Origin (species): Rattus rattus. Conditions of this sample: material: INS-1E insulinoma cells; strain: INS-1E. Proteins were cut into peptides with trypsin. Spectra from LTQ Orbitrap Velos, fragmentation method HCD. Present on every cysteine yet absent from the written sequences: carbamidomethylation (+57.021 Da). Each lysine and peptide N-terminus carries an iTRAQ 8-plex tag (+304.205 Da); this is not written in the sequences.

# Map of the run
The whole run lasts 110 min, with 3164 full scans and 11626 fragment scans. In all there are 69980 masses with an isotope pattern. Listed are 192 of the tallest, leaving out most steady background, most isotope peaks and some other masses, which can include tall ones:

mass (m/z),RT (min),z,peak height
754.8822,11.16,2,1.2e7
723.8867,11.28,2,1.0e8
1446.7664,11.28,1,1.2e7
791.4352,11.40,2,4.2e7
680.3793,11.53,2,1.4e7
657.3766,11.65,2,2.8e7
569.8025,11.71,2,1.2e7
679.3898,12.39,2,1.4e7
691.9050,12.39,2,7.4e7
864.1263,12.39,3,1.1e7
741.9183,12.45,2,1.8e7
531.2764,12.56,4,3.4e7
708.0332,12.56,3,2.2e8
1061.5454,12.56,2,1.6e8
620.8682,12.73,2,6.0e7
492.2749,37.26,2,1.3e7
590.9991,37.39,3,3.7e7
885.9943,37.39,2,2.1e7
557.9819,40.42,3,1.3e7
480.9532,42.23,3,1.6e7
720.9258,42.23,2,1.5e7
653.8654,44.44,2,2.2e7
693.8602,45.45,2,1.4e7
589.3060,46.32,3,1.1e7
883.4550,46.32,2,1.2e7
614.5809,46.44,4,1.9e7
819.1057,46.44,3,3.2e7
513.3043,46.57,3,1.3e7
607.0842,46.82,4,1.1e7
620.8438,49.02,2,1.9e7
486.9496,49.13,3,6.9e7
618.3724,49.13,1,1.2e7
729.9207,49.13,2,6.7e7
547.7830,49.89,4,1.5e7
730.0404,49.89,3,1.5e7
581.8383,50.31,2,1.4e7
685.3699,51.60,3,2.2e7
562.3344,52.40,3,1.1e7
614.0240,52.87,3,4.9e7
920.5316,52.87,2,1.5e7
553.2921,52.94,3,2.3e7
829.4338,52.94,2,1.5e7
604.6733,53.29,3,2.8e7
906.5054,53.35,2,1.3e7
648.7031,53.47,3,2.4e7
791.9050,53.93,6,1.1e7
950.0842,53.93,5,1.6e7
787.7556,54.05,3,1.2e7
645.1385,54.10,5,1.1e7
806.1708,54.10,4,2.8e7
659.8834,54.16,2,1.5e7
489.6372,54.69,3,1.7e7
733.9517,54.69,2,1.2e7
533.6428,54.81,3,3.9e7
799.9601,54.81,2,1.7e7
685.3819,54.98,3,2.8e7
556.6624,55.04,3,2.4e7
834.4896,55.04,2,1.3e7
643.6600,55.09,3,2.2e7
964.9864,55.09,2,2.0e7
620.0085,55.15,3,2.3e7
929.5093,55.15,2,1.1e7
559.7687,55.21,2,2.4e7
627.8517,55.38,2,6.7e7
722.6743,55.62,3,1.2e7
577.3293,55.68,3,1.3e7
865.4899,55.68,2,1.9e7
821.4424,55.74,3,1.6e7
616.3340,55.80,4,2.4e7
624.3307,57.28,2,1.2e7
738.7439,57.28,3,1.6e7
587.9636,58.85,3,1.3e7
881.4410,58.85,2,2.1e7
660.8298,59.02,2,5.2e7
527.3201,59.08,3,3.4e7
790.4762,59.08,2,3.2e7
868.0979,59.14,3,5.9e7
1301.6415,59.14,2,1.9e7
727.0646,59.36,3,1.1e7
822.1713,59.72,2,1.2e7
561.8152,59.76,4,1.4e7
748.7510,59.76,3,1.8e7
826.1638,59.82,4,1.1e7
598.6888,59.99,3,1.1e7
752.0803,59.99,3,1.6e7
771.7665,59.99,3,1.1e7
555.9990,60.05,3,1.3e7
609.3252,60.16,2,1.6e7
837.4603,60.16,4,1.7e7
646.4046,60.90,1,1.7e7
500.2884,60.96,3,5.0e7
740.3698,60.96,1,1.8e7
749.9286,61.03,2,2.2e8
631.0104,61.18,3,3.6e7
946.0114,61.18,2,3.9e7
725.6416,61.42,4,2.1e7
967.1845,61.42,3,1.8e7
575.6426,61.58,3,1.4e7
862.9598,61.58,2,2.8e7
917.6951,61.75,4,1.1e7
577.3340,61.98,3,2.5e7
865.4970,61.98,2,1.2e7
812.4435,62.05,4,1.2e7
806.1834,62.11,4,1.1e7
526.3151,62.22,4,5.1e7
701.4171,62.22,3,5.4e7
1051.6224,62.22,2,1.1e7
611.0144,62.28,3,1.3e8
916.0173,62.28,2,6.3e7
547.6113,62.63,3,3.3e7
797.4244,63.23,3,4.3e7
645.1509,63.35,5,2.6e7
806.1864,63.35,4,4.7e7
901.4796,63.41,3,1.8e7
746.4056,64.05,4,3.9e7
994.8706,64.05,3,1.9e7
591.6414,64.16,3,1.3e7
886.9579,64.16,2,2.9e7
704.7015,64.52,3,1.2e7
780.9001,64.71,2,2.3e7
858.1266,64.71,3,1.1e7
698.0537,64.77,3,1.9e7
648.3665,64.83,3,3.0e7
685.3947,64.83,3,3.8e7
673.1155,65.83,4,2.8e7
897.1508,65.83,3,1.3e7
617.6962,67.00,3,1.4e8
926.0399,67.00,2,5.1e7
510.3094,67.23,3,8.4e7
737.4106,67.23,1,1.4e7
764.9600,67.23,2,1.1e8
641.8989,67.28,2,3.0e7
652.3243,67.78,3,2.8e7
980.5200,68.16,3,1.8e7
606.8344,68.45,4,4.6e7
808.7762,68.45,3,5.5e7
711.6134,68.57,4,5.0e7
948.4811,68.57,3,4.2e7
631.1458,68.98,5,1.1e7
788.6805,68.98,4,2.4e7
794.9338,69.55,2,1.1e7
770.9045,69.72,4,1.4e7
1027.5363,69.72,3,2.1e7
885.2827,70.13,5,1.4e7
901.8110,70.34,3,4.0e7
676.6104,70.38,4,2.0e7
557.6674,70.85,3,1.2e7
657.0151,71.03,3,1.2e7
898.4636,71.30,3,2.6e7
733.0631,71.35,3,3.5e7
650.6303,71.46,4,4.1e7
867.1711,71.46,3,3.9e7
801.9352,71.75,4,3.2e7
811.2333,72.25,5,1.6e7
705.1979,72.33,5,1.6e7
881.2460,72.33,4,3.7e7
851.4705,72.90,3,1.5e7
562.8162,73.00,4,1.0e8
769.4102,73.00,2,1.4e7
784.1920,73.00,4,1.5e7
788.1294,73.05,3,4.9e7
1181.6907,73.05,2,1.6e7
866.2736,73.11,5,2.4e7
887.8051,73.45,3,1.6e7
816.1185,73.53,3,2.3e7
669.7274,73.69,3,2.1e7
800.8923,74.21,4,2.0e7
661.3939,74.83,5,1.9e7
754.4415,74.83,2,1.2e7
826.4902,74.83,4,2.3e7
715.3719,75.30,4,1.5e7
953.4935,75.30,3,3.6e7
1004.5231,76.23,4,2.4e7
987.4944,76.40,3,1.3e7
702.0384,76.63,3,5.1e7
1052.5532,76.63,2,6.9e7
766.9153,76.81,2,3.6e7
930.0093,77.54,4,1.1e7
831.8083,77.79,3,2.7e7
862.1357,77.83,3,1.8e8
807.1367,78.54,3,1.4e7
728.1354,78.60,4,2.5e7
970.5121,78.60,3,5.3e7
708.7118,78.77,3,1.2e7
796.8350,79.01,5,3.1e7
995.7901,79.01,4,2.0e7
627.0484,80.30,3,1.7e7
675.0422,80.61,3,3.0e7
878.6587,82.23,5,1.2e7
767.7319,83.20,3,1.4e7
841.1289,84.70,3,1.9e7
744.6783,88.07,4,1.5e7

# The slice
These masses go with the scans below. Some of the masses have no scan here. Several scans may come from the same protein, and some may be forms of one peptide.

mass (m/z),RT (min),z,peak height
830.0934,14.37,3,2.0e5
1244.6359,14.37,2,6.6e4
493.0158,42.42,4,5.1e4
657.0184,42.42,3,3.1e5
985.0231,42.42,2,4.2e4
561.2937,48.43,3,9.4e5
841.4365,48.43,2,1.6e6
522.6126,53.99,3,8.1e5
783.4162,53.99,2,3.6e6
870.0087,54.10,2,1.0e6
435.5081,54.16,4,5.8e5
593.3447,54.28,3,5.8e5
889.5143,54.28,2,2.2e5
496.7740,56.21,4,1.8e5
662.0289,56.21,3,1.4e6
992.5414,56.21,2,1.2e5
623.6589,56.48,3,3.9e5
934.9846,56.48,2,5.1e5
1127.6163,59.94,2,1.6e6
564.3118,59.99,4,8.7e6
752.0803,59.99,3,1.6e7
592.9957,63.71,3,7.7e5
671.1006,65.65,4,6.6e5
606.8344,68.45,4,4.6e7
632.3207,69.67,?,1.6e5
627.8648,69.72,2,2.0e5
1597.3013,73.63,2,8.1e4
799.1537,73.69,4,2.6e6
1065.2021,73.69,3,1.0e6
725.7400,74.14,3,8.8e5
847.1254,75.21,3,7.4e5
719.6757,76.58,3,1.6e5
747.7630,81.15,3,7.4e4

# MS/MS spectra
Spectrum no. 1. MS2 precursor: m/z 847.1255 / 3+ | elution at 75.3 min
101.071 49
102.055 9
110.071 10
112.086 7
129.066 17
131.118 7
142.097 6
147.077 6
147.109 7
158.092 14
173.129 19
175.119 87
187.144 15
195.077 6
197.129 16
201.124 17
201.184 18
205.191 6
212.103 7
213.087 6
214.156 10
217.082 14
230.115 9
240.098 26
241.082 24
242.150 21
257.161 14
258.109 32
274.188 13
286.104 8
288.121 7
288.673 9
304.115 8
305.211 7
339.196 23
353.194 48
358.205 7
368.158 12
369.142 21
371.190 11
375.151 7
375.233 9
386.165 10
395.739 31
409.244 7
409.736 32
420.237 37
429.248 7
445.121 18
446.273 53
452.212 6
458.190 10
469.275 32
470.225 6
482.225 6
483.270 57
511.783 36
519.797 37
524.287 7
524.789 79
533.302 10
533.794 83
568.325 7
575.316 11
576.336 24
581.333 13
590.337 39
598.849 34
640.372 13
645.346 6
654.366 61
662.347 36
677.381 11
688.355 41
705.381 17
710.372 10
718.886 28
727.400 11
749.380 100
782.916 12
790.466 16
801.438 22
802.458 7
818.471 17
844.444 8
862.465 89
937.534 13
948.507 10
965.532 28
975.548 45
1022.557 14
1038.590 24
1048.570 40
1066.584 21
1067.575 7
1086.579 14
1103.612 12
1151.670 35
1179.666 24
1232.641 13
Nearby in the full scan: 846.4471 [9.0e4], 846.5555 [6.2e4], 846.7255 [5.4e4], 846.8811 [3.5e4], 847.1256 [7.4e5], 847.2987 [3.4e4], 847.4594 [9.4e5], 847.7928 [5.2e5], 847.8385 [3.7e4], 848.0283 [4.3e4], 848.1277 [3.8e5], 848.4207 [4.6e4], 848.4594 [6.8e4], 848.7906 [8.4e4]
Peak labels: 175.119 is y1+ +R, 274.188 is y2+ +V, 375.233 is y3+ +T, 446.273 is y4+ +A, 575.316 is y5+ +E, 662.347 is y6+ +S, 749.380 is y7+ +S, 862.465 is y8+ +L, 975.548 is y9+ +L, 1103.612 is y10+ +Q, 1232.641 is y11+ +E, 420.237 is b1+ +D, 576.336 is b2+ +R, 288.673 is b2++, 705.381 is b3+ +E, 353.194 is b3++, 818.471 is b4+ +I, 409.736 is b4++, 965.532 is b5+ +F, 483.270 is b5++, 1066.584 is b6+ +T, 533.794 is b6++, 1179.666 is b7+ +L, 590.337 is b7++, 654.366 is b8++ +Q, 718.886 is b9++ +E, 782.916 is b10++ +Q, 158.092 is y1-NH3+, 257.161 is y2-NH3+, 358.205 is y3-NH3+, 429.248 is y4-NH3+, 844.444 is y8-H2O+, 1086.579 is y10-NH3+, 688.355 is b3-NH3+, 801.438 is b4-NH3+, 948.507 is b5-NH3+, 1048.570 is b6-H2O+, 524.789 is b6-H2O++, 581.333 is b7-H2O++, 710.372 is b9-NH3++, 677.381 is a3+, 790.466 is a4+, 937.534 is a5+, 1038.590 is a6+, 1151.670 is a7+, 173.129 is LS-CO internal, 201.124 is LS internal, 214.156 is LQ-CO internal, 217.082 is SE internal, 230.115 is QE-CO internal, 240.098 is QE-H2O internal, 242.150 is LQ internal, 258.109 is QE internal, 286.104 is SSE-H2O internal, 288.121 is SEA internal, 304.115 is SSE internal, 368.158 is QEQ-H2O internal, 371.190 is LQE internal, 375.151 is SSEA internal, 386.165 is QEQ internal, 101.071 is immonium Q, 102.055 is immonium E, 112.086 is immonium R-NH3, 305.211 is intact tag, 1067.575 is b6+ iso1
Possible identities:
  DREIFTLQEQLLSSEATVR: 99%

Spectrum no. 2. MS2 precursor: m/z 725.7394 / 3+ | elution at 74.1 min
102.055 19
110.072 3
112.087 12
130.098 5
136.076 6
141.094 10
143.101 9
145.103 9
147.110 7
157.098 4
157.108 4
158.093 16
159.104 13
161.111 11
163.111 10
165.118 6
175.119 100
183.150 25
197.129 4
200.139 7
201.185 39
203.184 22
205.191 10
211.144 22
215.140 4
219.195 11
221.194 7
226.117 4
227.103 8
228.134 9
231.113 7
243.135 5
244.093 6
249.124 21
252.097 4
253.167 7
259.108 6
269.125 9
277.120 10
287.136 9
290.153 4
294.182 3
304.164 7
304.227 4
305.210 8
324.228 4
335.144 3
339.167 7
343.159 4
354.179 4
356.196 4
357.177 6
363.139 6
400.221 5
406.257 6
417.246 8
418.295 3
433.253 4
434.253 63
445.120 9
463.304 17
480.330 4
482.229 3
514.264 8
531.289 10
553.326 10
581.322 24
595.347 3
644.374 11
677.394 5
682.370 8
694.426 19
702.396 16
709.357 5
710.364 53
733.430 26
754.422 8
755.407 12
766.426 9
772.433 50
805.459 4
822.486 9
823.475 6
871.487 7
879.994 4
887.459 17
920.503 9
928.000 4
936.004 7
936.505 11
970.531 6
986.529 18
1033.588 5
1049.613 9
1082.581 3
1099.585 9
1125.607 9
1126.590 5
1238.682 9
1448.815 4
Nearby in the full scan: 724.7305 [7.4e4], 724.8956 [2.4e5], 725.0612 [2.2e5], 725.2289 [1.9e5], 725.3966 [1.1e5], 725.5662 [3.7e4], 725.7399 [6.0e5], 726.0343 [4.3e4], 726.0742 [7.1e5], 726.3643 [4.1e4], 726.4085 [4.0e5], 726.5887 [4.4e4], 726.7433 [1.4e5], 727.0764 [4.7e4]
Peak labels: 175.119 is y1+ +R, 304.164 is y2+ +E, 417.246 is y3+ +L, 531.289 is y4+ +N, 644.374 is y5+ +L, 772.433 is y6+ +Q, 887.459 is y7+ +D, 986.529 is y8+ +V, 733.430 is y12++, 871.487 is y14++ +FE, 434.253 is b1+ +E, 581.322 is b2+ +F, 710.364 is b3+ +E, 920.503 is b5+ +PL, 1033.588 is b6+ +L, 595.347 is b7++ +R, 702.396 is b9++ +VD, 766.426 is b10++ +Q, 879.994 is b12++ +LN, 157.108 is y1-H2O+, 158.093 is y1-NH3+, 287.136 is y2-NH3+, 400.221 is y3-NH3+, 514.264 is y4-NH3+, 754.422 is y6-H2O+, 755.407 is y6-NH3+, 1125.607 is y9-NH3+, 1238.682 is y10-NH3+, 1448.815 is y12-NH3+, 406.257 is a1+, 553.326 is a2+, 682.370 is a3+, 183.150 is PL-CO internal, 200.139 is LN-CO internal, 211.144 is PL internal, 215.140 is LE-CO internal, 227.103 is EP internal, 228.134 is LN internal, 243.135 is LE internal, 244.093 is DQ internal, 249.124 is FE-CO internal, 259.108 is FE-H2O internal, 277.120 is FE internal, 324.228 is PLL internal, 343.159 is VDQ internal, 356.196 is QLN internal, 357.177 is DQL internal, 480.330 is PLLR internal, 694.426 is PLLRVD internal, 102.055 is immonium E, 112.087 is immonium R-NH3, 305.210 is intact tag
Possible identities:
  EFEPLLRVDQLNLER: 99%

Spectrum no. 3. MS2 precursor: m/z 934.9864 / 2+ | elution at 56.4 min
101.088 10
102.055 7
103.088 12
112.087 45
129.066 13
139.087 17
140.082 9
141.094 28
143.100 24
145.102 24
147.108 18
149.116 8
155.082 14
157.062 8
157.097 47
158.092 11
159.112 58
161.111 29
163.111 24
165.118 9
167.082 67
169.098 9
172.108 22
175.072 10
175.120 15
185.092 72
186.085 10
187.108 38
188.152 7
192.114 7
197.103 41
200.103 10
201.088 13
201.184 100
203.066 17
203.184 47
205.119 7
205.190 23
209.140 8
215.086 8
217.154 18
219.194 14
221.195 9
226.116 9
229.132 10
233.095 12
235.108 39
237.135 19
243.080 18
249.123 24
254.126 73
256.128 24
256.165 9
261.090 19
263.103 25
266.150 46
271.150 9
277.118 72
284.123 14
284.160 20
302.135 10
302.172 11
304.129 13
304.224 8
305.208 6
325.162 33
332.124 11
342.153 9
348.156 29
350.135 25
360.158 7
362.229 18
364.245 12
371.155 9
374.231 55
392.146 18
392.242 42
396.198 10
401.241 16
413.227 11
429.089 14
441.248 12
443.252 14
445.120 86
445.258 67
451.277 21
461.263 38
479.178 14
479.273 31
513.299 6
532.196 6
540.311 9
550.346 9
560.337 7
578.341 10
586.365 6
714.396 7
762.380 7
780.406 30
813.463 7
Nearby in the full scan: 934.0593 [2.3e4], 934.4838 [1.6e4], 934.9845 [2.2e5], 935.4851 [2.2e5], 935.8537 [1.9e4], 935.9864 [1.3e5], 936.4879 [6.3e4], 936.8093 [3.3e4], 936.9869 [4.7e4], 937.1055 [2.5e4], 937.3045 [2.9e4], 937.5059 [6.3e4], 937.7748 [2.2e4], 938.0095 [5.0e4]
Peak labels: 217.154 is y2+ +VV, 401.241 is y4+ +PS, 813.463 is y9+, 392.242 is b1+ +S, 479.273 is b2+ +S, 578.341 is b3+ +V, 780.406 is b5+ +SD, 540.311 is y5-NH3+, 461.263 is b2-H2O+, 560.337 is b3-H2O+, 762.380 is b5-H2O+, 364.245 is a1+, 451.277 is a2+, 550.346 is a3+, 102.055 is immonium E, 112.087 is immonium R-NH3, 305.208 is intact tag
Possible identities:
  SSVSDFEAAGGRPSVV: 90%

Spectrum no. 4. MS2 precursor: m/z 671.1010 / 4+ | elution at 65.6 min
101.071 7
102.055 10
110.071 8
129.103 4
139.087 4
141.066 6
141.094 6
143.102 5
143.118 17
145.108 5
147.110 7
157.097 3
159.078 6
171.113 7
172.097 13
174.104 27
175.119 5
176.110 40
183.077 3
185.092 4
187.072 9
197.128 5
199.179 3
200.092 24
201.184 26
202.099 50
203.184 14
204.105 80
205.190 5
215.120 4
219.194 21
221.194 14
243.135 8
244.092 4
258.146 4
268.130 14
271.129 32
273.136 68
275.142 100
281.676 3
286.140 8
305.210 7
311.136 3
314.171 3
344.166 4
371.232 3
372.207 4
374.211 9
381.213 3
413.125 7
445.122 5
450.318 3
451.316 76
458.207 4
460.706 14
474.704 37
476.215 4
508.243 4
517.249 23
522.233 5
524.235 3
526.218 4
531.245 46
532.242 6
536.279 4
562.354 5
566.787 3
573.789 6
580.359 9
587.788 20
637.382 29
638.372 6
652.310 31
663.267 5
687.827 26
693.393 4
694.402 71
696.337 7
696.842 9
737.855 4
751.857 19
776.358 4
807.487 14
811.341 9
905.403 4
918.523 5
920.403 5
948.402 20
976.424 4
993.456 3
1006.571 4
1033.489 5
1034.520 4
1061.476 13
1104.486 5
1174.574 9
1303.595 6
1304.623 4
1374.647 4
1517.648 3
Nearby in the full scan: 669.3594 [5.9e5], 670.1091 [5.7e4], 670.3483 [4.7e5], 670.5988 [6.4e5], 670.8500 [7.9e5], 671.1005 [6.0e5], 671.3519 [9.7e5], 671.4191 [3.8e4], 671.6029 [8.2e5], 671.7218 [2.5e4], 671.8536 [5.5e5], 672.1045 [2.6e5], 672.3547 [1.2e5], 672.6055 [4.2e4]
Peak labels: -
Possible identities: no reliable match

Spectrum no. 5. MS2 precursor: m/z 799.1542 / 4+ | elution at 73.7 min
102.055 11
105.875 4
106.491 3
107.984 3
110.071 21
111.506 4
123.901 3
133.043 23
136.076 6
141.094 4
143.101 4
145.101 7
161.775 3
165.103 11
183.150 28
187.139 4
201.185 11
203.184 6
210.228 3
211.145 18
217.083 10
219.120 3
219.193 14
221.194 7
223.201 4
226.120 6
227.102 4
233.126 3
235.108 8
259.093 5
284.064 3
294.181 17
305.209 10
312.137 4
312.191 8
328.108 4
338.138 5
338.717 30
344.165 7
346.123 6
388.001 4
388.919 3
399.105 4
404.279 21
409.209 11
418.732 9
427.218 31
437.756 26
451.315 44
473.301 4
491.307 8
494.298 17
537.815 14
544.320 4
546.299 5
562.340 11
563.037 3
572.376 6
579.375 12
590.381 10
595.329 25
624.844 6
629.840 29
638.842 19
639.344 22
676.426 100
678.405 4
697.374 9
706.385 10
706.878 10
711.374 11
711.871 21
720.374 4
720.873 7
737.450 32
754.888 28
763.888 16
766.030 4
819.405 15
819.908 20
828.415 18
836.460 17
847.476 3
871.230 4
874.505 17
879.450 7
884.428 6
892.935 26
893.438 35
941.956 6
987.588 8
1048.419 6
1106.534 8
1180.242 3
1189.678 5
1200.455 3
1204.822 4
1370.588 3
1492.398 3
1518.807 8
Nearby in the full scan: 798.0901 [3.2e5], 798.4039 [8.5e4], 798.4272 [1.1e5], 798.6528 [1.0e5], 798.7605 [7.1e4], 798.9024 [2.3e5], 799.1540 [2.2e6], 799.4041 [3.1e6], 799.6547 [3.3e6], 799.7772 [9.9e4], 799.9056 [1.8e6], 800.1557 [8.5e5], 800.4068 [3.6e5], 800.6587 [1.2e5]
Peak labels: 451.315 is y1+ +K, 579.375 is y2+ +Q, 676.426 is y3+ +P, 338.717 is y3++, 836.460 is y4+ +C, 418.732 is y4++, 404.279 is b1+ +V, 491.307 is b2+ +S, 590.381 is b3+ +V, 737.450 is b4+ +F, 874.505 is b5+ +H, 437.756 is b5++, 987.588 is b6+ +L, 494.298 is b6++, 537.815 is b7++ +S, 595.329 is b8++ +D, 638.842 is b9++ +S, 720.374 is b10++ +Y, 763.888 is b11++ +S, 828.415 is b12++ +E, 892.935 is b13++ +E, 473.301 is b2-H2O+, 629.840 is b9-H2O++, 711.374 is b10-H2O++, 754.888 is b11-H2O++, 183.150 is PL-CO internal, 211.145 is PL internal, 217.083 is SE internal, 226.120 is PQ internal, 227.102 is EP internal, 259.093 is EE internal, 294.181 is PLT-H2O internal, 312.191 is PLT internal, 328.108 is SEE-H2O internal, 338.138 is SYS internal, 346.123 is SEE internal, 427.218 is PLTD internal, 102.055 is immonium E, 110.071 is immonium H, 133.043 is immonium C(cam), 136.076 is immonium Y, 305.209 is intact tag, 639.344 is b9++ iso1, 893.438 is b13++ iso1
Possible identities:
  VSVFHLSDSYSEEPLTDFCPQK: 99%

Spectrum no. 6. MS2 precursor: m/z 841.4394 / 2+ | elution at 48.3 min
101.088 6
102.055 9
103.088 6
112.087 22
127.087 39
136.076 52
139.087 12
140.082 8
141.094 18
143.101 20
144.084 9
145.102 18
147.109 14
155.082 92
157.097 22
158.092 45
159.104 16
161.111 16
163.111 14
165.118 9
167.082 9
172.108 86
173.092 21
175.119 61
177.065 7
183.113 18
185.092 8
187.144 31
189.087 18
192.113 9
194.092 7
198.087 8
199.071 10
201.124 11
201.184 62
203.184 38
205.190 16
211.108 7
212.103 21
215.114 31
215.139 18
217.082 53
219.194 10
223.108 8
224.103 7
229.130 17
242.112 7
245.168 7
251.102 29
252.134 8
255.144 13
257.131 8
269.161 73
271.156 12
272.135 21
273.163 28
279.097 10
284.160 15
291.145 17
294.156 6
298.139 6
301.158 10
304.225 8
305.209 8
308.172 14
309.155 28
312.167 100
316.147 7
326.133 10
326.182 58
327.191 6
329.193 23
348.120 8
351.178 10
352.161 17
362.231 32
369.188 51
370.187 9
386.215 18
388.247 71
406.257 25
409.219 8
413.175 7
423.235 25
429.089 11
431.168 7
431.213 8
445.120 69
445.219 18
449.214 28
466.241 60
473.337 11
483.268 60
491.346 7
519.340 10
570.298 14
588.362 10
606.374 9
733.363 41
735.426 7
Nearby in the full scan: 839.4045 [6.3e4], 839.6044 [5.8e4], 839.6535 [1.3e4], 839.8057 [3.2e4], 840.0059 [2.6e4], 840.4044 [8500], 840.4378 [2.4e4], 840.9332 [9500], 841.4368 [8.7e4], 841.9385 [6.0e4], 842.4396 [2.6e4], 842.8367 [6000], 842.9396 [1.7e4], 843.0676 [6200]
Peak labels: 175.119 is y1+ +R, 329.193 is y3+ +PG, 386.215 is y4+ +G, 483.268 is y5+ +P, 570.298 is y6+ +S, 733.363 is y7+ +Y, 406.257 is b1+ +T, 519.340 is b2+ +L, 606.374 is b3+ +S, 735.426 is b4+ +E, 158.092 is y1-NH3+, 215.114 is y2-NH3+, 312.167 is y3-NH3+, 369.188 is y4-NH3+, 466.241 is y5-NH3+, 588.362 is b3-H2O+, 491.346 is a2+, 212.103 is GPG internal, 224.103 is SPG-H2O internal, 242.112 is SPG internal, 252.134 is PGP internal, 298.139 is SEV-H2O internal, 309.155 is PGPG internal, 316.147 is SEV internal, 102.055 is immonium E, 112.087 is immonium R-NH3, 136.076 is immonium Y, 305.209 is intact tag, 370.187 is y4-NH3+ iso1
Possible identities:
  TLSEVDYSPGPGR: 99%

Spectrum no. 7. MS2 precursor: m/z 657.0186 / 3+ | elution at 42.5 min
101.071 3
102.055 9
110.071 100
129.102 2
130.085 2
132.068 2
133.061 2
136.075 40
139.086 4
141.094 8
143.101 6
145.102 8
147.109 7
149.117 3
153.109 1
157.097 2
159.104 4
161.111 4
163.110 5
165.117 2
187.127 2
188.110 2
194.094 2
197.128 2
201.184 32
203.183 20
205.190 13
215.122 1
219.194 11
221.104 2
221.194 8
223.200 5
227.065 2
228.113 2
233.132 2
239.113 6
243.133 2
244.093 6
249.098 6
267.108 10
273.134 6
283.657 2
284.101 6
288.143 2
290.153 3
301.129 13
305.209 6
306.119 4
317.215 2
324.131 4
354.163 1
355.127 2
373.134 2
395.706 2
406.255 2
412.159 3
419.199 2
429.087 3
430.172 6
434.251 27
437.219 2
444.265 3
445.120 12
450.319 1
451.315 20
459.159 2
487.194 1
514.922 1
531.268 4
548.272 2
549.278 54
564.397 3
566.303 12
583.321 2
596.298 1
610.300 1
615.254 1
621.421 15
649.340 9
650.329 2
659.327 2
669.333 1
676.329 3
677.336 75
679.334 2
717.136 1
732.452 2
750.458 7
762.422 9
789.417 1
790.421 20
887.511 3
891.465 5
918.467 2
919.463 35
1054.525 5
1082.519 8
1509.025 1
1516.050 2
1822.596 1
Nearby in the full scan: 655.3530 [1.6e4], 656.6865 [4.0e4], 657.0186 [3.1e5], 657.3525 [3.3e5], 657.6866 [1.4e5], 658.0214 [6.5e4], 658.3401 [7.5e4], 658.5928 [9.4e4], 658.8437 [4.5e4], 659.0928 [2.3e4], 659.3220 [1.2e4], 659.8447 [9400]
Peak labels: 451.315 is y1+ +K, 564.397 is y2+ +L, 621.421 is y3+ +G, 750.458 is y4+ +E, 887.511 is y5+ +H, 444.265 is y5++, 434.251 is b1+ +E, 549.278 is b2+ +D, 677.336 is b3+ +Q, 790.421 is b4+ +I, 919.463 is b5+ +E, 1082.519 is b6+ +Y, 610.300 is b7++ +H, 732.452 is y4-H2O+, 531.268 is b2-H2O+, 659.327 is b3-H2O+, 406.255 is a1+, 649.340 is a3+, 762.422 is a4+, 891.465 is a5+, 1054.525 is a6+, 239.113 is HE-CO internal, 243.133 is IE internal, 244.093 is DQ internal, 249.098 is HE-H2O internal, 267.108 is HE internal, 273.134 is YH-CO internal, 301.129 is YH internal, 306.119 is HEG-H2O internal, 324.131 is HEG internal, 412.159 is EYH-H2O internal, 430.172 is EYH internal, 487.194 is YHEG internal, 101.071 is immonium Q, 102.055 is immonium E, 110.071 is immonium H, 136.075 is immonium Y, 305.209 is intact tag
Possible identities:
  EDQIEYHEGLK: 99%

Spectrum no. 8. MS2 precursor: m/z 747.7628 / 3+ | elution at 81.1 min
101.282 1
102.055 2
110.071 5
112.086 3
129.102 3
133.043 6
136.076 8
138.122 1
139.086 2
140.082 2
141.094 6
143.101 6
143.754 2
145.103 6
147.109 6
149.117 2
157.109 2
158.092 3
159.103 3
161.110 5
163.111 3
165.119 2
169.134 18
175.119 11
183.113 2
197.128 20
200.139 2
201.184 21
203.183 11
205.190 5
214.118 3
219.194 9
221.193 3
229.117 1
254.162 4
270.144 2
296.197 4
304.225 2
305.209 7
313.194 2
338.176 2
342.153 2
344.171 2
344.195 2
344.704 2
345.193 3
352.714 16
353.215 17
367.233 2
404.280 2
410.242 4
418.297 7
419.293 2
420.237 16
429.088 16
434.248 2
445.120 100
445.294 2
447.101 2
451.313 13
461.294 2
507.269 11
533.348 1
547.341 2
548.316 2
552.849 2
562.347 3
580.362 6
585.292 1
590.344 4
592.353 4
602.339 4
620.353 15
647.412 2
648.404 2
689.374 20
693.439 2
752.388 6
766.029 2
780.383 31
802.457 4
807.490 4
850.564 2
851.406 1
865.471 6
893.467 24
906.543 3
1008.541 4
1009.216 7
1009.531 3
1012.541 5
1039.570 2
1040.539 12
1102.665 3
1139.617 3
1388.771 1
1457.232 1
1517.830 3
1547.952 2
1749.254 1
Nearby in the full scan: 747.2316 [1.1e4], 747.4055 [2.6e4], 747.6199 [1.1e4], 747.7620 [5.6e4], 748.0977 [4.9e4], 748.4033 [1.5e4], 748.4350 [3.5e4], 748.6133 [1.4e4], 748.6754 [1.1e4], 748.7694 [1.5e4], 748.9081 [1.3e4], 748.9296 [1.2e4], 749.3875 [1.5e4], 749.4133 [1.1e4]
Peak labels: 451.313 is y1+ +K, 580.362 is y2+ +E, 693.439 is y3+ +L, 807.490 is y4+ +N, 906.543 is y5+ +V, 1102.665 is y7+ +PV, 420.237 is b1+ +D, 507.269 is b2+ +S, 620.353 is b3+ +L, 780.383 is b4+ +C, 893.467 is b5+ +L, 1040.539 is b6+ +F, 1139.617 is b7+ +V, 562.347 is y2-H2O+, 802.457 is y11-H2O++, 602.339 is b3-H2O+, 592.353 is a3+, 752.388 is a4+, 865.471 is a5+, 1012.541 is a6+, 296.197 is VPV internal, 344.195 is FVP internal, 410.242 is PVVN internal, 102.055 is immonium E, 133.043 is immonium C(cam), 305.209 is intact tag
Possible identities:
  DSLCLFVPVVNLEK: 99%

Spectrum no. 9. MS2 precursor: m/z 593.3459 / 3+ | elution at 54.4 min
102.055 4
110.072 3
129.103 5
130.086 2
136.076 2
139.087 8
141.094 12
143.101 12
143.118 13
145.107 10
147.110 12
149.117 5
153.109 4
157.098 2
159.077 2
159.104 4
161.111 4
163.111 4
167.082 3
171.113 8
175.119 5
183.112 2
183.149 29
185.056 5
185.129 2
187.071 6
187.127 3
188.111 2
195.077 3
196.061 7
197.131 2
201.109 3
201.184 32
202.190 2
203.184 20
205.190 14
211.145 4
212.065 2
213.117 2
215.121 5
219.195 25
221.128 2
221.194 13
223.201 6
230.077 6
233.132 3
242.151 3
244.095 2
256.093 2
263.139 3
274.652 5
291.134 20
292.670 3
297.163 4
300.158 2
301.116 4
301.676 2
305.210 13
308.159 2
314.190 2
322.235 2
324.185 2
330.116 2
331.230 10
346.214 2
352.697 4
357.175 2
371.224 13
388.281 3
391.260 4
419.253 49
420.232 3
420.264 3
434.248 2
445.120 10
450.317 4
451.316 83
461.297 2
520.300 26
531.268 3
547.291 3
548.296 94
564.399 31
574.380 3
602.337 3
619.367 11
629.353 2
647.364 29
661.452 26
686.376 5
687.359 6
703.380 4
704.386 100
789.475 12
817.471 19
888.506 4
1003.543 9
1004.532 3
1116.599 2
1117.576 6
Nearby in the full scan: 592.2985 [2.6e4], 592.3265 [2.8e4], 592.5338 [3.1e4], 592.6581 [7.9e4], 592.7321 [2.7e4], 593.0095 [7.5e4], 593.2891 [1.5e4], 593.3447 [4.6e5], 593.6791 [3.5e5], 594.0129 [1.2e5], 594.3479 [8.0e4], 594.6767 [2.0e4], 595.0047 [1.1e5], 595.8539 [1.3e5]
Peak labels: 451.316 is y1+ +K, 564.399 is y2+ +L, 661.452 is y3+ +P, 331.230 is y3++, 419.253 is b1+ +N, 548.296 is b2+ +E, 647.364 is b3+ +V, 704.386 is b4+ +G, 817.471 is b5+ +L, 888.506 is b6+ +A, 1117.576 is b8+ +DN, 531.268 is b2-NH3+, 629.353 is b3-H2O+, 686.376 is b4-H2O+, 687.359 is b4-NH3+, 391.260 is a1+, 520.300 is a2+, 619.367 is a3+, 789.475 is a5+, 129.103 is VG-CO internal, 143.118 is GL-CO internal, 157.098 is VG internal, 159.077 is AD-CO internal, 171.113 is GL internal, 183.149 is PL-CO internal, 185.129 is LA internal, 187.071 is AD internal, 211.145 is PL internal, 230.077 is DN internal, 242.151 is GLA internal, 300.158 is LAD internal, 301.116 is ADN internal, 357.175 is GLAD internal, 102.055 is immonium E, 305.210 is intact tag
Possible identities:
  NEVGLADNPLK: 99%

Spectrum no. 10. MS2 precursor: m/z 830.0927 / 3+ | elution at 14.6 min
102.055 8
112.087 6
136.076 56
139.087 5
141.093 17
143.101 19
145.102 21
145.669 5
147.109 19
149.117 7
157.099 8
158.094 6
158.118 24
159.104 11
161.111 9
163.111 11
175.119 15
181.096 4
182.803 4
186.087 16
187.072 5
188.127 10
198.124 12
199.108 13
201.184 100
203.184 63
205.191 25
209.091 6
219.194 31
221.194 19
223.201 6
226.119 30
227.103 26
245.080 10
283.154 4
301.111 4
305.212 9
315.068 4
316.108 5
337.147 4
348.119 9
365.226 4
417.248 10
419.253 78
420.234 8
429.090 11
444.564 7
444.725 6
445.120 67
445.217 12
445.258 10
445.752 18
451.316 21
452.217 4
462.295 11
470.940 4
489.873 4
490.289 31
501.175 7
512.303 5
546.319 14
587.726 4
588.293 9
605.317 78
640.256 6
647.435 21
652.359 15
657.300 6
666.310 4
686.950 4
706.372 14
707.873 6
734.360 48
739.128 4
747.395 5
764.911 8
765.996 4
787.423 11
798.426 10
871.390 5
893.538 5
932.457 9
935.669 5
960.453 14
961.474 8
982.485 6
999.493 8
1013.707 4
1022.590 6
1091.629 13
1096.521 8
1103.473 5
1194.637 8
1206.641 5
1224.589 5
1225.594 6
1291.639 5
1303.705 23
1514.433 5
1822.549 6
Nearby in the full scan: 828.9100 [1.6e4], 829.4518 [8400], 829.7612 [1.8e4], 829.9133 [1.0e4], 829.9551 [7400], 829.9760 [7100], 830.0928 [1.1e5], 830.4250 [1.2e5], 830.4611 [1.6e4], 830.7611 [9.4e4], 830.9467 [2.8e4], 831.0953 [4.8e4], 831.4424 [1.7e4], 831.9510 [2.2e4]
Peak labels: 451.316 is y1+ +K, 647.435 is y3+ +PV, 1091.629 is y6+ +CQR, 546.319 is y6++, 1206.641 is y7+ +D, 1303.705 is y8+ +P, 652.359 is y8++, 764.911 is y10++ +PQ, 419.253 is b1+ +N, 490.289 is b2+ +A, 605.317 is b3+ +D, 734.360 is b4+ +E, 960.453 is b6+ +PE, 707.873 is y9-NH3++, 588.293 is b3-NH3+, 462.295 is a2+, 706.372 is a4+, 932.457 is a6+, 316.108 is ADE internal, 452.217 is PEPQ internal, 501.175 is QPDC internal, 102.055 is immonium E, 112.087 is immonium R-NH3, 305.212 is intact tag
Possible identities:
  NADEPEPQPDCQRPVK: 99%

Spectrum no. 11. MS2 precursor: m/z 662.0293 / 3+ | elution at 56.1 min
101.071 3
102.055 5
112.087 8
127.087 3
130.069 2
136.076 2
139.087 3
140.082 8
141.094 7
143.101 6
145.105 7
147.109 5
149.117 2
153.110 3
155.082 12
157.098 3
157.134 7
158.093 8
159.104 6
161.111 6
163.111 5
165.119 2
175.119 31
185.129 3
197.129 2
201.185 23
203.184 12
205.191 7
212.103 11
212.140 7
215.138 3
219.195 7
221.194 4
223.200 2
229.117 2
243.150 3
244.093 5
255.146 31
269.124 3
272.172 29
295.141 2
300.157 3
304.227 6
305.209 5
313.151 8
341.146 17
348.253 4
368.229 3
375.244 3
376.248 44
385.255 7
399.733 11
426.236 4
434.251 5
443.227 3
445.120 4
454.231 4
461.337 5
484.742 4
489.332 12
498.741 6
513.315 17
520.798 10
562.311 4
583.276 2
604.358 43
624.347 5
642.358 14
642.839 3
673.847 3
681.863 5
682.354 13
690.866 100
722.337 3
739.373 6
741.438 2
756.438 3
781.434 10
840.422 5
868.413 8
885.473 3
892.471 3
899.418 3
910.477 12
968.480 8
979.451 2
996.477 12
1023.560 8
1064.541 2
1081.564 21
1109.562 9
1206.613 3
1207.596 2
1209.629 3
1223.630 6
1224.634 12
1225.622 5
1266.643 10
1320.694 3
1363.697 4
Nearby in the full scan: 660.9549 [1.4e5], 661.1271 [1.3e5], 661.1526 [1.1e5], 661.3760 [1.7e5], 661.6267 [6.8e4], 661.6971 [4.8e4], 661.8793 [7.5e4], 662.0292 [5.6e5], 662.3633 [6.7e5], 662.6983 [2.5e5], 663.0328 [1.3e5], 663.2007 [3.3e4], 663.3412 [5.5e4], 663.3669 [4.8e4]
Peak labels: 175.119 is y1+ +R, 272.172 is y2+ +P, 385.255 is y3+ +L, 513.315 is y4+ +Q, 642.358 is y5+ +E, 399.733 is y6++ +R, 520.798 is y8++ +LE, 690.866 is y12++, 376.248 is b1+ +A, 489.332 is b2+ +L, 604.358 is b3+ +D, 158.093 is y1-NH3+, 255.146 is y2-NH3+, 368.229 is y3-NH3+, 624.347 is y5-H2O+, 781.434 is y6-NH3+, 910.477 is y7-NH3+, 1023.560 is y8-NH3+, 1209.629 is y10-NH3+, 1266.643 is y11-NH3+, 1363.697 is y12-NH3+, 681.863 is y12-H2O++, 682.354 is y12-NH3++, 739.373 is y13-H2O++, 348.253 is a1+, 461.337 is a2+, 127.087 is PG-CO internal, 155.082 is PG internal, 212.103 is PGG internal, 229.117 is LD internal, 244.093 is GGE internal, 300.157 is GEL internal, 341.146 is PGGE internal, 454.231 is PGGEL internal, 583.276 is PGGELE internal, 101.071 is immonium Q, 102.055 is immonium E, 112.087 is immonium R-NH3, 305.209 is intact tag
Possible identities:
  ALDPGGELEREQLPR: 99%

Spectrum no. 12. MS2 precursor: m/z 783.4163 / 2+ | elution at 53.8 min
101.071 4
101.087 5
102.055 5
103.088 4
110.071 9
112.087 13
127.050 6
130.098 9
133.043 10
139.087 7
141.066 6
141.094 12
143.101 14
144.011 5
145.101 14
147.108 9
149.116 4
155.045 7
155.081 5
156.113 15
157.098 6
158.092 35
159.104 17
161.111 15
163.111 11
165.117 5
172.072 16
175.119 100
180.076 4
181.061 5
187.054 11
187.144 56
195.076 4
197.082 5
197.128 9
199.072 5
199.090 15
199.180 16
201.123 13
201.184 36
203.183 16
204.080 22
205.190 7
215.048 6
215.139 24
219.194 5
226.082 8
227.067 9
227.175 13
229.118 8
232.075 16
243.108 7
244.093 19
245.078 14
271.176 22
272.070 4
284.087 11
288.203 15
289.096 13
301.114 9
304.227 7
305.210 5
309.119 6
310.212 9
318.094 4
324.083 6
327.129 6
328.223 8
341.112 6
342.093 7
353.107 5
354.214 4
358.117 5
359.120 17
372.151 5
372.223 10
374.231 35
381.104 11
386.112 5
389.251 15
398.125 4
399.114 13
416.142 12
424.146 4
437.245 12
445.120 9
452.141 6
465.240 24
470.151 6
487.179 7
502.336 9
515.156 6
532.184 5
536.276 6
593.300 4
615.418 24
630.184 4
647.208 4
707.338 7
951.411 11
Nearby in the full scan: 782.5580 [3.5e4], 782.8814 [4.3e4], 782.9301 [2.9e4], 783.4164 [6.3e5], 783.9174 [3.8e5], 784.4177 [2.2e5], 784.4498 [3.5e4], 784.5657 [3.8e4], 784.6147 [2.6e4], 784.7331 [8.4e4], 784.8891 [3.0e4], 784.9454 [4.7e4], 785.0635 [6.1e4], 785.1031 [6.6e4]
Peak labels: 175.119 is y1+ +R, 288.203 is y2+ +L, 389.251 is y3+ +T, 502.336 is y4+ +I, 615.418 is y5+ +I, 465.240 is b1+ +C, 536.276 is b2+ +A, 593.300 is b3+ +G, 707.338 is b4+ +N, 951.411 is b6+ +ED, 158.092 is y1-NH3+, 271.176 is y2-NH3+, 372.223 is y3-NH3+, 437.245 is a1+, 243.108 is AGN internal, 301.114 is GNE internal, 310.212 is IIT-H2O internal, 328.223 is IIT internal, 341.112 is NED-H2O internal, 359.120 is NED internal, 372.151 is AGNE internal, 416.142 is GNED internal, 102.055 is immonium E, 112.087 is immonium R-NH3, 133.043 is immonium C(cam), 305.210 is intact tag
Possible identities:
  CAGNEDIITLR: 99%

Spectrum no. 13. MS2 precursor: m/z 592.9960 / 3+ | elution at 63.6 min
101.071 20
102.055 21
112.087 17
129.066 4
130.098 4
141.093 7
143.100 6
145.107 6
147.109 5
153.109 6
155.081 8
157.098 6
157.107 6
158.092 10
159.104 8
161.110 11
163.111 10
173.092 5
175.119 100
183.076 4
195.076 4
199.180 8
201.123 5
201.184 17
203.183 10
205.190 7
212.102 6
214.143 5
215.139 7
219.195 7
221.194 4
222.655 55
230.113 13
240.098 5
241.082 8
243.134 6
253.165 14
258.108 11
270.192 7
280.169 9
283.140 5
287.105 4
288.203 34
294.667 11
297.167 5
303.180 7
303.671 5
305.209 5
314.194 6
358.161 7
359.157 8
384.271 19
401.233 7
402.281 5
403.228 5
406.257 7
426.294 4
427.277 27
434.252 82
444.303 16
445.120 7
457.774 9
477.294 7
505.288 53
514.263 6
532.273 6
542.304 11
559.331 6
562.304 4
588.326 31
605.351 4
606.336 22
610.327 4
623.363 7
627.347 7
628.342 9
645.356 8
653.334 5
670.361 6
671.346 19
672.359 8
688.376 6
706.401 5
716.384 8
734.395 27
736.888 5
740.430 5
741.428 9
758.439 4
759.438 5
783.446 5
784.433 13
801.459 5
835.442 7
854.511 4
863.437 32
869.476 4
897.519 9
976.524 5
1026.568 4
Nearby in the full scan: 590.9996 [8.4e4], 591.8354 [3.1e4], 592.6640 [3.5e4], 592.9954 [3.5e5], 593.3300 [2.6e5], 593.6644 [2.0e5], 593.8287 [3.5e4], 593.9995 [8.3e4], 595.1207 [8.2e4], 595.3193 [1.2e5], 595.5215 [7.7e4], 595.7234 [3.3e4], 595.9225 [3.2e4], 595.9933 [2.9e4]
Peak labels: 175.119 is y1+ +R, 444.303 is y3+ +LR, 222.655 is y3++, 559.331 is y4+ +D, 280.169 is y4++, 688.376 is y5+ +E, 801.459 is y6+ +I, 401.233 is y6++, 457.774 is y7++ +L, 672.359 is y11++, 434.252 is b1+ +E, 505.288 is b2+ +A, 606.336 is b3+ +T, 734.395 is b4+ +Q, 863.437 is b5+ +E, 976.524 is b6+ +L, 157.107 is y1-H2O+, 158.092 is y1-NH3+, 314.194 is y2-NH3+, 426.294 is y3-H2O+, 427.277 is y3-NH3+, 214.143 is y3-NH3++, 542.304 is y4-NH3+, 670.361 is y5-H2O+, 671.346 is y5-NH3+, 783.446 is y6-H2O+, 784.433 is y6-NH3+, 897.519 is y7-NH3+, 1026.568 is y8-NH3+, 628.342 is y10-NH3++, 588.326 is b3-H2O+, 716.384 is b4-H2O+, 406.257 is a1+, 477.294 is a2+, 706.401 is a4+, 835.442 is a5+, 155.081 is AT-H2O internal, 173.092 is AT internal, 212.102 is TQ-H2O internal, 215.139 is EL-CO internal, 230.113 is TQ internal, 240.098 is QE-H2O internal, 243.134 is EL internal, 258.108 is QE internal, 270.192 is LR internal, 358.161 is IED internal, 359.157 is TQE internal, 514.263 is EDLR internal, 101.071 is immonium Q, 102.055 is immonium E, 112.087 is immonium R-NH3, 305.209 is intact tag
Possible identities:
  EATQELIEDLRR: 99%

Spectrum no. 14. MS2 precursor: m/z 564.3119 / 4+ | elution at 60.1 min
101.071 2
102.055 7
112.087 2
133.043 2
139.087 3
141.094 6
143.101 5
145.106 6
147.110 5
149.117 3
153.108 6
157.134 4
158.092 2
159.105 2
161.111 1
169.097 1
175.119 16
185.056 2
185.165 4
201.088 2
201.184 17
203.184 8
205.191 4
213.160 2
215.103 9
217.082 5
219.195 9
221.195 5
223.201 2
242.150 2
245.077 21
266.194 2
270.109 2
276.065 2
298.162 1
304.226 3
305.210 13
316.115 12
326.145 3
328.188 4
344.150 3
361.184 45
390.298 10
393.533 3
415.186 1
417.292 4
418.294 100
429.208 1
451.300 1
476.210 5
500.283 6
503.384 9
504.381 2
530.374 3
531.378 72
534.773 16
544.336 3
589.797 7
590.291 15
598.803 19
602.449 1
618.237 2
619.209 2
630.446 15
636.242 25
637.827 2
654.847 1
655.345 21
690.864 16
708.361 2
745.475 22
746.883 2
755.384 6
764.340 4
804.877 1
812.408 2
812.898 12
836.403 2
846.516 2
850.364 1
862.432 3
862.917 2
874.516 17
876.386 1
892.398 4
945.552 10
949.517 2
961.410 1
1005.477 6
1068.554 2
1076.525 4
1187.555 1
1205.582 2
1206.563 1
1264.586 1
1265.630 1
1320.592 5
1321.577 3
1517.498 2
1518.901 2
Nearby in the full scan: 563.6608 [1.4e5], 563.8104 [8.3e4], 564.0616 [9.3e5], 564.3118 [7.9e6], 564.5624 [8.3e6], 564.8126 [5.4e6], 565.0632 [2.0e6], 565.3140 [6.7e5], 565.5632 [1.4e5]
Peak labels: 175.119 is y1+ +R, 361.184 is y3+ +GE, 476.210 is y4+ +D, 636.242 is y5+ +C, 534.773 is y6++ +K, 598.803 is y7++ +Q, 655.345 is y8++ +I, 690.864 is y9++ +A, 755.384 is y10++ +E, 812.898 is y11++ +D, 862.432 is y12++ +V, 418.294 is b1+ +L, 531.378 is b2+ +L, 630.446 is b3+ +V, 745.475 is b4+ +D, 874.516 is b5+ +E, 945.552 is b6+ +A, 158.092 is y1-NH3+, 618.237 is y5-H2O+, 619.209 is y5-NH3+, 589.797 is y7-H2O++, 590.291 is y7-NH3++, 390.298 is a1+, 503.384 is a2+, 602.449 is a3+, 846.516 is a5+, 185.165 is LV-CO internal, 201.088 is EA internal, 213.160 is LV internal, 215.103 is VD internal, 217.082 is DE-CO internal, 242.150 is IQ internal, 245.077 is DE internal, 276.065 is CD internal, 316.115 is DEA internal, 328.188 is LVD internal, 344.150 is VDE internal, 415.186 is VDEA internal, 708.361 is KCD internal, 101.071 is immonium Q, 102.055 is immonium E, 112.087 is immonium R-NH3, 133.043 is immonium C(cam), 305.210 is intact tag, 504.381 is a2+ iso1
Possible identities:
  LLVDEAIQKCDGER: 99%

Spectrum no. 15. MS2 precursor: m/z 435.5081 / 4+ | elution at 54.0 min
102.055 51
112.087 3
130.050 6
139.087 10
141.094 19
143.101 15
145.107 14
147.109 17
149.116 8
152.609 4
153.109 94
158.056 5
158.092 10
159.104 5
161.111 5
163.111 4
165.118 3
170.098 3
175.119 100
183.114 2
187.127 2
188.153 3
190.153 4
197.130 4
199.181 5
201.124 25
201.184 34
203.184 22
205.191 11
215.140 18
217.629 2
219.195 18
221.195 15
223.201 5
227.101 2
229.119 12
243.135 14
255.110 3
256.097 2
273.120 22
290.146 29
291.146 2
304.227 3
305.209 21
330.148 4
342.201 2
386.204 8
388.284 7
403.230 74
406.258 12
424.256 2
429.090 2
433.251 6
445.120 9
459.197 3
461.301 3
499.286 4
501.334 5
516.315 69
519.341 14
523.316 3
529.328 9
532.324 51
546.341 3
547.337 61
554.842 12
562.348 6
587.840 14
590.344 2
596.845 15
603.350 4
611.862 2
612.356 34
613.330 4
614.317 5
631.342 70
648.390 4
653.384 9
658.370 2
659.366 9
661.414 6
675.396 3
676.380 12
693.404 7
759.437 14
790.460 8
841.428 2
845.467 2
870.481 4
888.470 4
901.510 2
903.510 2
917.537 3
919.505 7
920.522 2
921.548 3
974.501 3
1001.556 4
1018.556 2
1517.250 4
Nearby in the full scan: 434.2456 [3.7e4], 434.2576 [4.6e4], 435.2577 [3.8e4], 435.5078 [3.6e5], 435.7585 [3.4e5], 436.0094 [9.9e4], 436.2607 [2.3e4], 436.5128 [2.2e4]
Peak labels: 175.119 is y1+ +R, 290.146 is y2+ +D, 403.230 is y3+ +I, 516.315 is y4+ +L, 631.342 is y5+ +D, 532.324 is y6++ +K, 596.845 is y7++ +E, 653.384 is y8++ +L, 547.337 is b2+ +EL, 676.380 is b3+ +E, 554.842 is b4++ +K, 612.356 is b5++ +D, 158.092 is y1-NH3+, 273.120 is y2-NH3+, 386.204 is y3-NH3+, 499.286 is y4-NH3+, 613.330 is y5-H2O+, 614.317 is y5-NH3+, 523.316 is y6-H2O++, 587.840 is y7-H2O++, 529.328 is b2-H2O+, 658.370 is b3-H2O+, 603.350 is b5-H2O++, 406.258 is a1+, 519.341 is a2+, 648.390 is a3+, 201.124 is DL-CO internal, 215.140 is LE-CO internal, 229.119 is DL internal, 243.135 is LE internal, 342.201 is DLI internal, 562.348 is EK internal, 661.414 is KDL internal, 790.460 is LEKD internal, 102.055 is immonium E, 112.087 is immonium R-NH3, 305.209 is intact tag, 291.146 is y2+ iso1
Possible identities:
  ELEKDLIDR: 99%

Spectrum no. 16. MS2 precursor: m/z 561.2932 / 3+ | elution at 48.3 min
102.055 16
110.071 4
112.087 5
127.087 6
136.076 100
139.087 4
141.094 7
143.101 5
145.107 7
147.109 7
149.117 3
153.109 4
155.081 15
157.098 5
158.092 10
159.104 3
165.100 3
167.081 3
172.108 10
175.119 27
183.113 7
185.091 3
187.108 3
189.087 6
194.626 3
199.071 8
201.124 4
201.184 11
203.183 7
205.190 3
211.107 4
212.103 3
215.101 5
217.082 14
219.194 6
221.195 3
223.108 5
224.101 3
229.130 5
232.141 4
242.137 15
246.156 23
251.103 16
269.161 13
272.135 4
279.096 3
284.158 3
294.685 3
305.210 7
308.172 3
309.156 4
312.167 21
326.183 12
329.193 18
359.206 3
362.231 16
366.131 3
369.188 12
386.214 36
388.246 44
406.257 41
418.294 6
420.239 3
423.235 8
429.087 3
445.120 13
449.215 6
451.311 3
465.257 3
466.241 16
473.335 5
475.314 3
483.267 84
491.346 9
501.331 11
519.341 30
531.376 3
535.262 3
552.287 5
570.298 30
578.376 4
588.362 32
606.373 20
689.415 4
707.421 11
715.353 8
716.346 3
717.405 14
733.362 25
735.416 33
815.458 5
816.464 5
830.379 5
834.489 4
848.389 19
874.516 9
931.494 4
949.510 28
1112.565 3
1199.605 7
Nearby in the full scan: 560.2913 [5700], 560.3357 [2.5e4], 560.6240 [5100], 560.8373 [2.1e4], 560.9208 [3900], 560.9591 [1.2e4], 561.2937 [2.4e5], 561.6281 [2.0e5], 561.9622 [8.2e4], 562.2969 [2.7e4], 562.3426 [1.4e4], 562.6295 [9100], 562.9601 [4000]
The same neutral mass as scan 6, in a different charge state and at about the same time. Shared peaks include that scan's b3+, b4+, y1+, y3+, y4+, y5+, y6+ and y7+.
Peak labels: 175.119 is y1+ +R, 232.141 is y2+ +G, 329.193 is y3+ +P, 165.100 is y3++, 386.214 is y4+ +G, 483.267 is y5+ +P, 242.137 is y5++, 570.298 is y6+ +S, 733.362 is y7+ +Y, 848.389 is y8+ +D, 406.257 is b1+ +T, 519.341 is b2+ +L, 606.373 is b3+ +S, 735.416 is b4+ +E, 834.489 is b5+ +V, 949.510 is b6+ +D, 1112.565 is b7+ +Y, 1199.605 is b8+ +S, 158.092 is y1-NH3+, 312.167 is y3-NH3+, 369.188 is y4-NH3+, 466.241 is y5-NH3+, 552.287 is y6-H2O+, 715.353 is y7-H2O+, 830.379 is y8-H2O+, 501.331 is b2-H2O+, 588.362 is b3-H2O+, 717.405 is b4-H2O+, 931.494 is b6-H2O+, 491.346 is a2+, 578.376 is a3+, 707.421 is a4+, 127.087 is PG-CO internal, 155.081 is PG internal, 157.098 is SP-CO internal, 167.081 is SP-H2O internal, 183.113 is LS-H2O internal, 185.091 is SP internal, 187.108 is VD-CO internal, 189.087 is SE-CO internal, 199.071 is SE-H2O internal, 201.124 is LS internal, 212.103 is GPG internal, 215.101 is VD internal, 217.082 is SE internal, 223.108 is YS-CO internal, 251.103 is YS internal, 279.096 is DY internal, 309.156 is PGPG internal, 366.131 is DYS internal, 102.055 is immonium E, 112.087 is immonium R-NH3, 136.076 is immonium Y, 305.210 is intact tag, 716.346 is y7-H2O+ iso1
Possible identities:
  TLSEVDYSPGPGR: 99%

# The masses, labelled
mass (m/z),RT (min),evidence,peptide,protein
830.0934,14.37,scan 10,NADEPEPQPDCQRPVK,Phf3
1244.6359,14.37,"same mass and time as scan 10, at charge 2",NADEPEPQPDCQRPVK,Phf3
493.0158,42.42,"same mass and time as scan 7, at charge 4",EDQIEYHEGLK,Dock11
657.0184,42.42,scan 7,EDQIEYHEGLK,Dock11
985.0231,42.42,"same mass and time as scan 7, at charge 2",EDQIEYHEGLK,Dock11
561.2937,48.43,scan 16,TLSEVDYSPGPGR,Inppl1
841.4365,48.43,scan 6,TLSEVDYSPGPGR,Inppl1
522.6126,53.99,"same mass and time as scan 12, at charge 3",CAGNEDIITLR,Pcna
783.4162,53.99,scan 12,CAGNEDIITLR,Pcna
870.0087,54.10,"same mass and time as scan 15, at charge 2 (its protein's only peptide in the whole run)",ELEKDLIDR,Pc (rests on one peptide)
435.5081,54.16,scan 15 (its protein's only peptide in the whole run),ELEKDLIDR,Pc (rests on one peptide)
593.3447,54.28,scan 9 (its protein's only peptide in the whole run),NEVGLADNPLK,Dnajc17 (rests on one peptide)
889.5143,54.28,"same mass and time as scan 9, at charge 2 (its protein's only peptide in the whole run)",NEVGLADNPLK,Dnajc17 (rests on one peptide)
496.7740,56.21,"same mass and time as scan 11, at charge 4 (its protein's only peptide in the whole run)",ALDPGGELEREQLPR,Vma12 (rests on one peptide)
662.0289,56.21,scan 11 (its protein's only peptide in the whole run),ALDPGGELEREQLPR,Vma12 (rests on one peptide)
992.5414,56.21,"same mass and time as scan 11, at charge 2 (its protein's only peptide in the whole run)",ALDPGGELEREQLPR,Vma12 (rests on one peptide)
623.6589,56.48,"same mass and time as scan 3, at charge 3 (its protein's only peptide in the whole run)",SSVSDFEAAGGRPSVV,Prr5 (rests on one peptide)
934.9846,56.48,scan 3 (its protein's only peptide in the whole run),SSVSDFEAAGGRPSVV,Prr5 (rests on one peptide)
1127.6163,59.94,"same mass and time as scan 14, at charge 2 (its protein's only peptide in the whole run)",LLVDEAIQKCDGER,Sars1 (rests on one peptide)
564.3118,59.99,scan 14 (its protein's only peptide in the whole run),LLVDEAIQKCDGER,Sars1 (rests on one peptide)
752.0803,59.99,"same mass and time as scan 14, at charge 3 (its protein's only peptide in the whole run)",LLVDEAIQKCDGER,Sars1 (rests on one peptide)
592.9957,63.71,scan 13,EATQELIEDLRR,Rab11fip4
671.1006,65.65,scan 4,not assigned,-
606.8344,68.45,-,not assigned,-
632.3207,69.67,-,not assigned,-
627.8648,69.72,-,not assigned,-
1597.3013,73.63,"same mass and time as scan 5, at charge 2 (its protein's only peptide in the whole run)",VSVFHLSDSYSEEPLTDFCPQK,Pdcd11 (rests on one peptide)
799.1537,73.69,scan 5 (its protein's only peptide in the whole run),VSVFHLSDSYSEEPLTDFCPQK,Pdcd11 (rests on one peptide)
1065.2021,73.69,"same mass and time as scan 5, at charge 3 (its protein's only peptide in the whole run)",VSVFHLSDSYSEEPLTDFCPQK,Pdcd11 (rests on one peptide)
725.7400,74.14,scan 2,EFEPLLRVDQLNLER,Inppl1
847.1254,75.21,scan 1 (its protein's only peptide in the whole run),DREIFTLQEQLLSSEATVR,Vmac (rests on one peptide)
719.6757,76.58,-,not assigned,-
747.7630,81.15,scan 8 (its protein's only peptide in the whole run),DSLCLFVPVVNLEK,Atxn7l2 (rests on one peptide)

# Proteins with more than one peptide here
- Scans 2, 6 and 16: 2 peptides of Phosphatidylinositol 3,4,5-trisphosphate 5-phosphatase 2 (Inppl1, Q9WVR3, Rattus norvegicus). These scans cover residues 628-642 and 1130-1142 of its 1257 residues.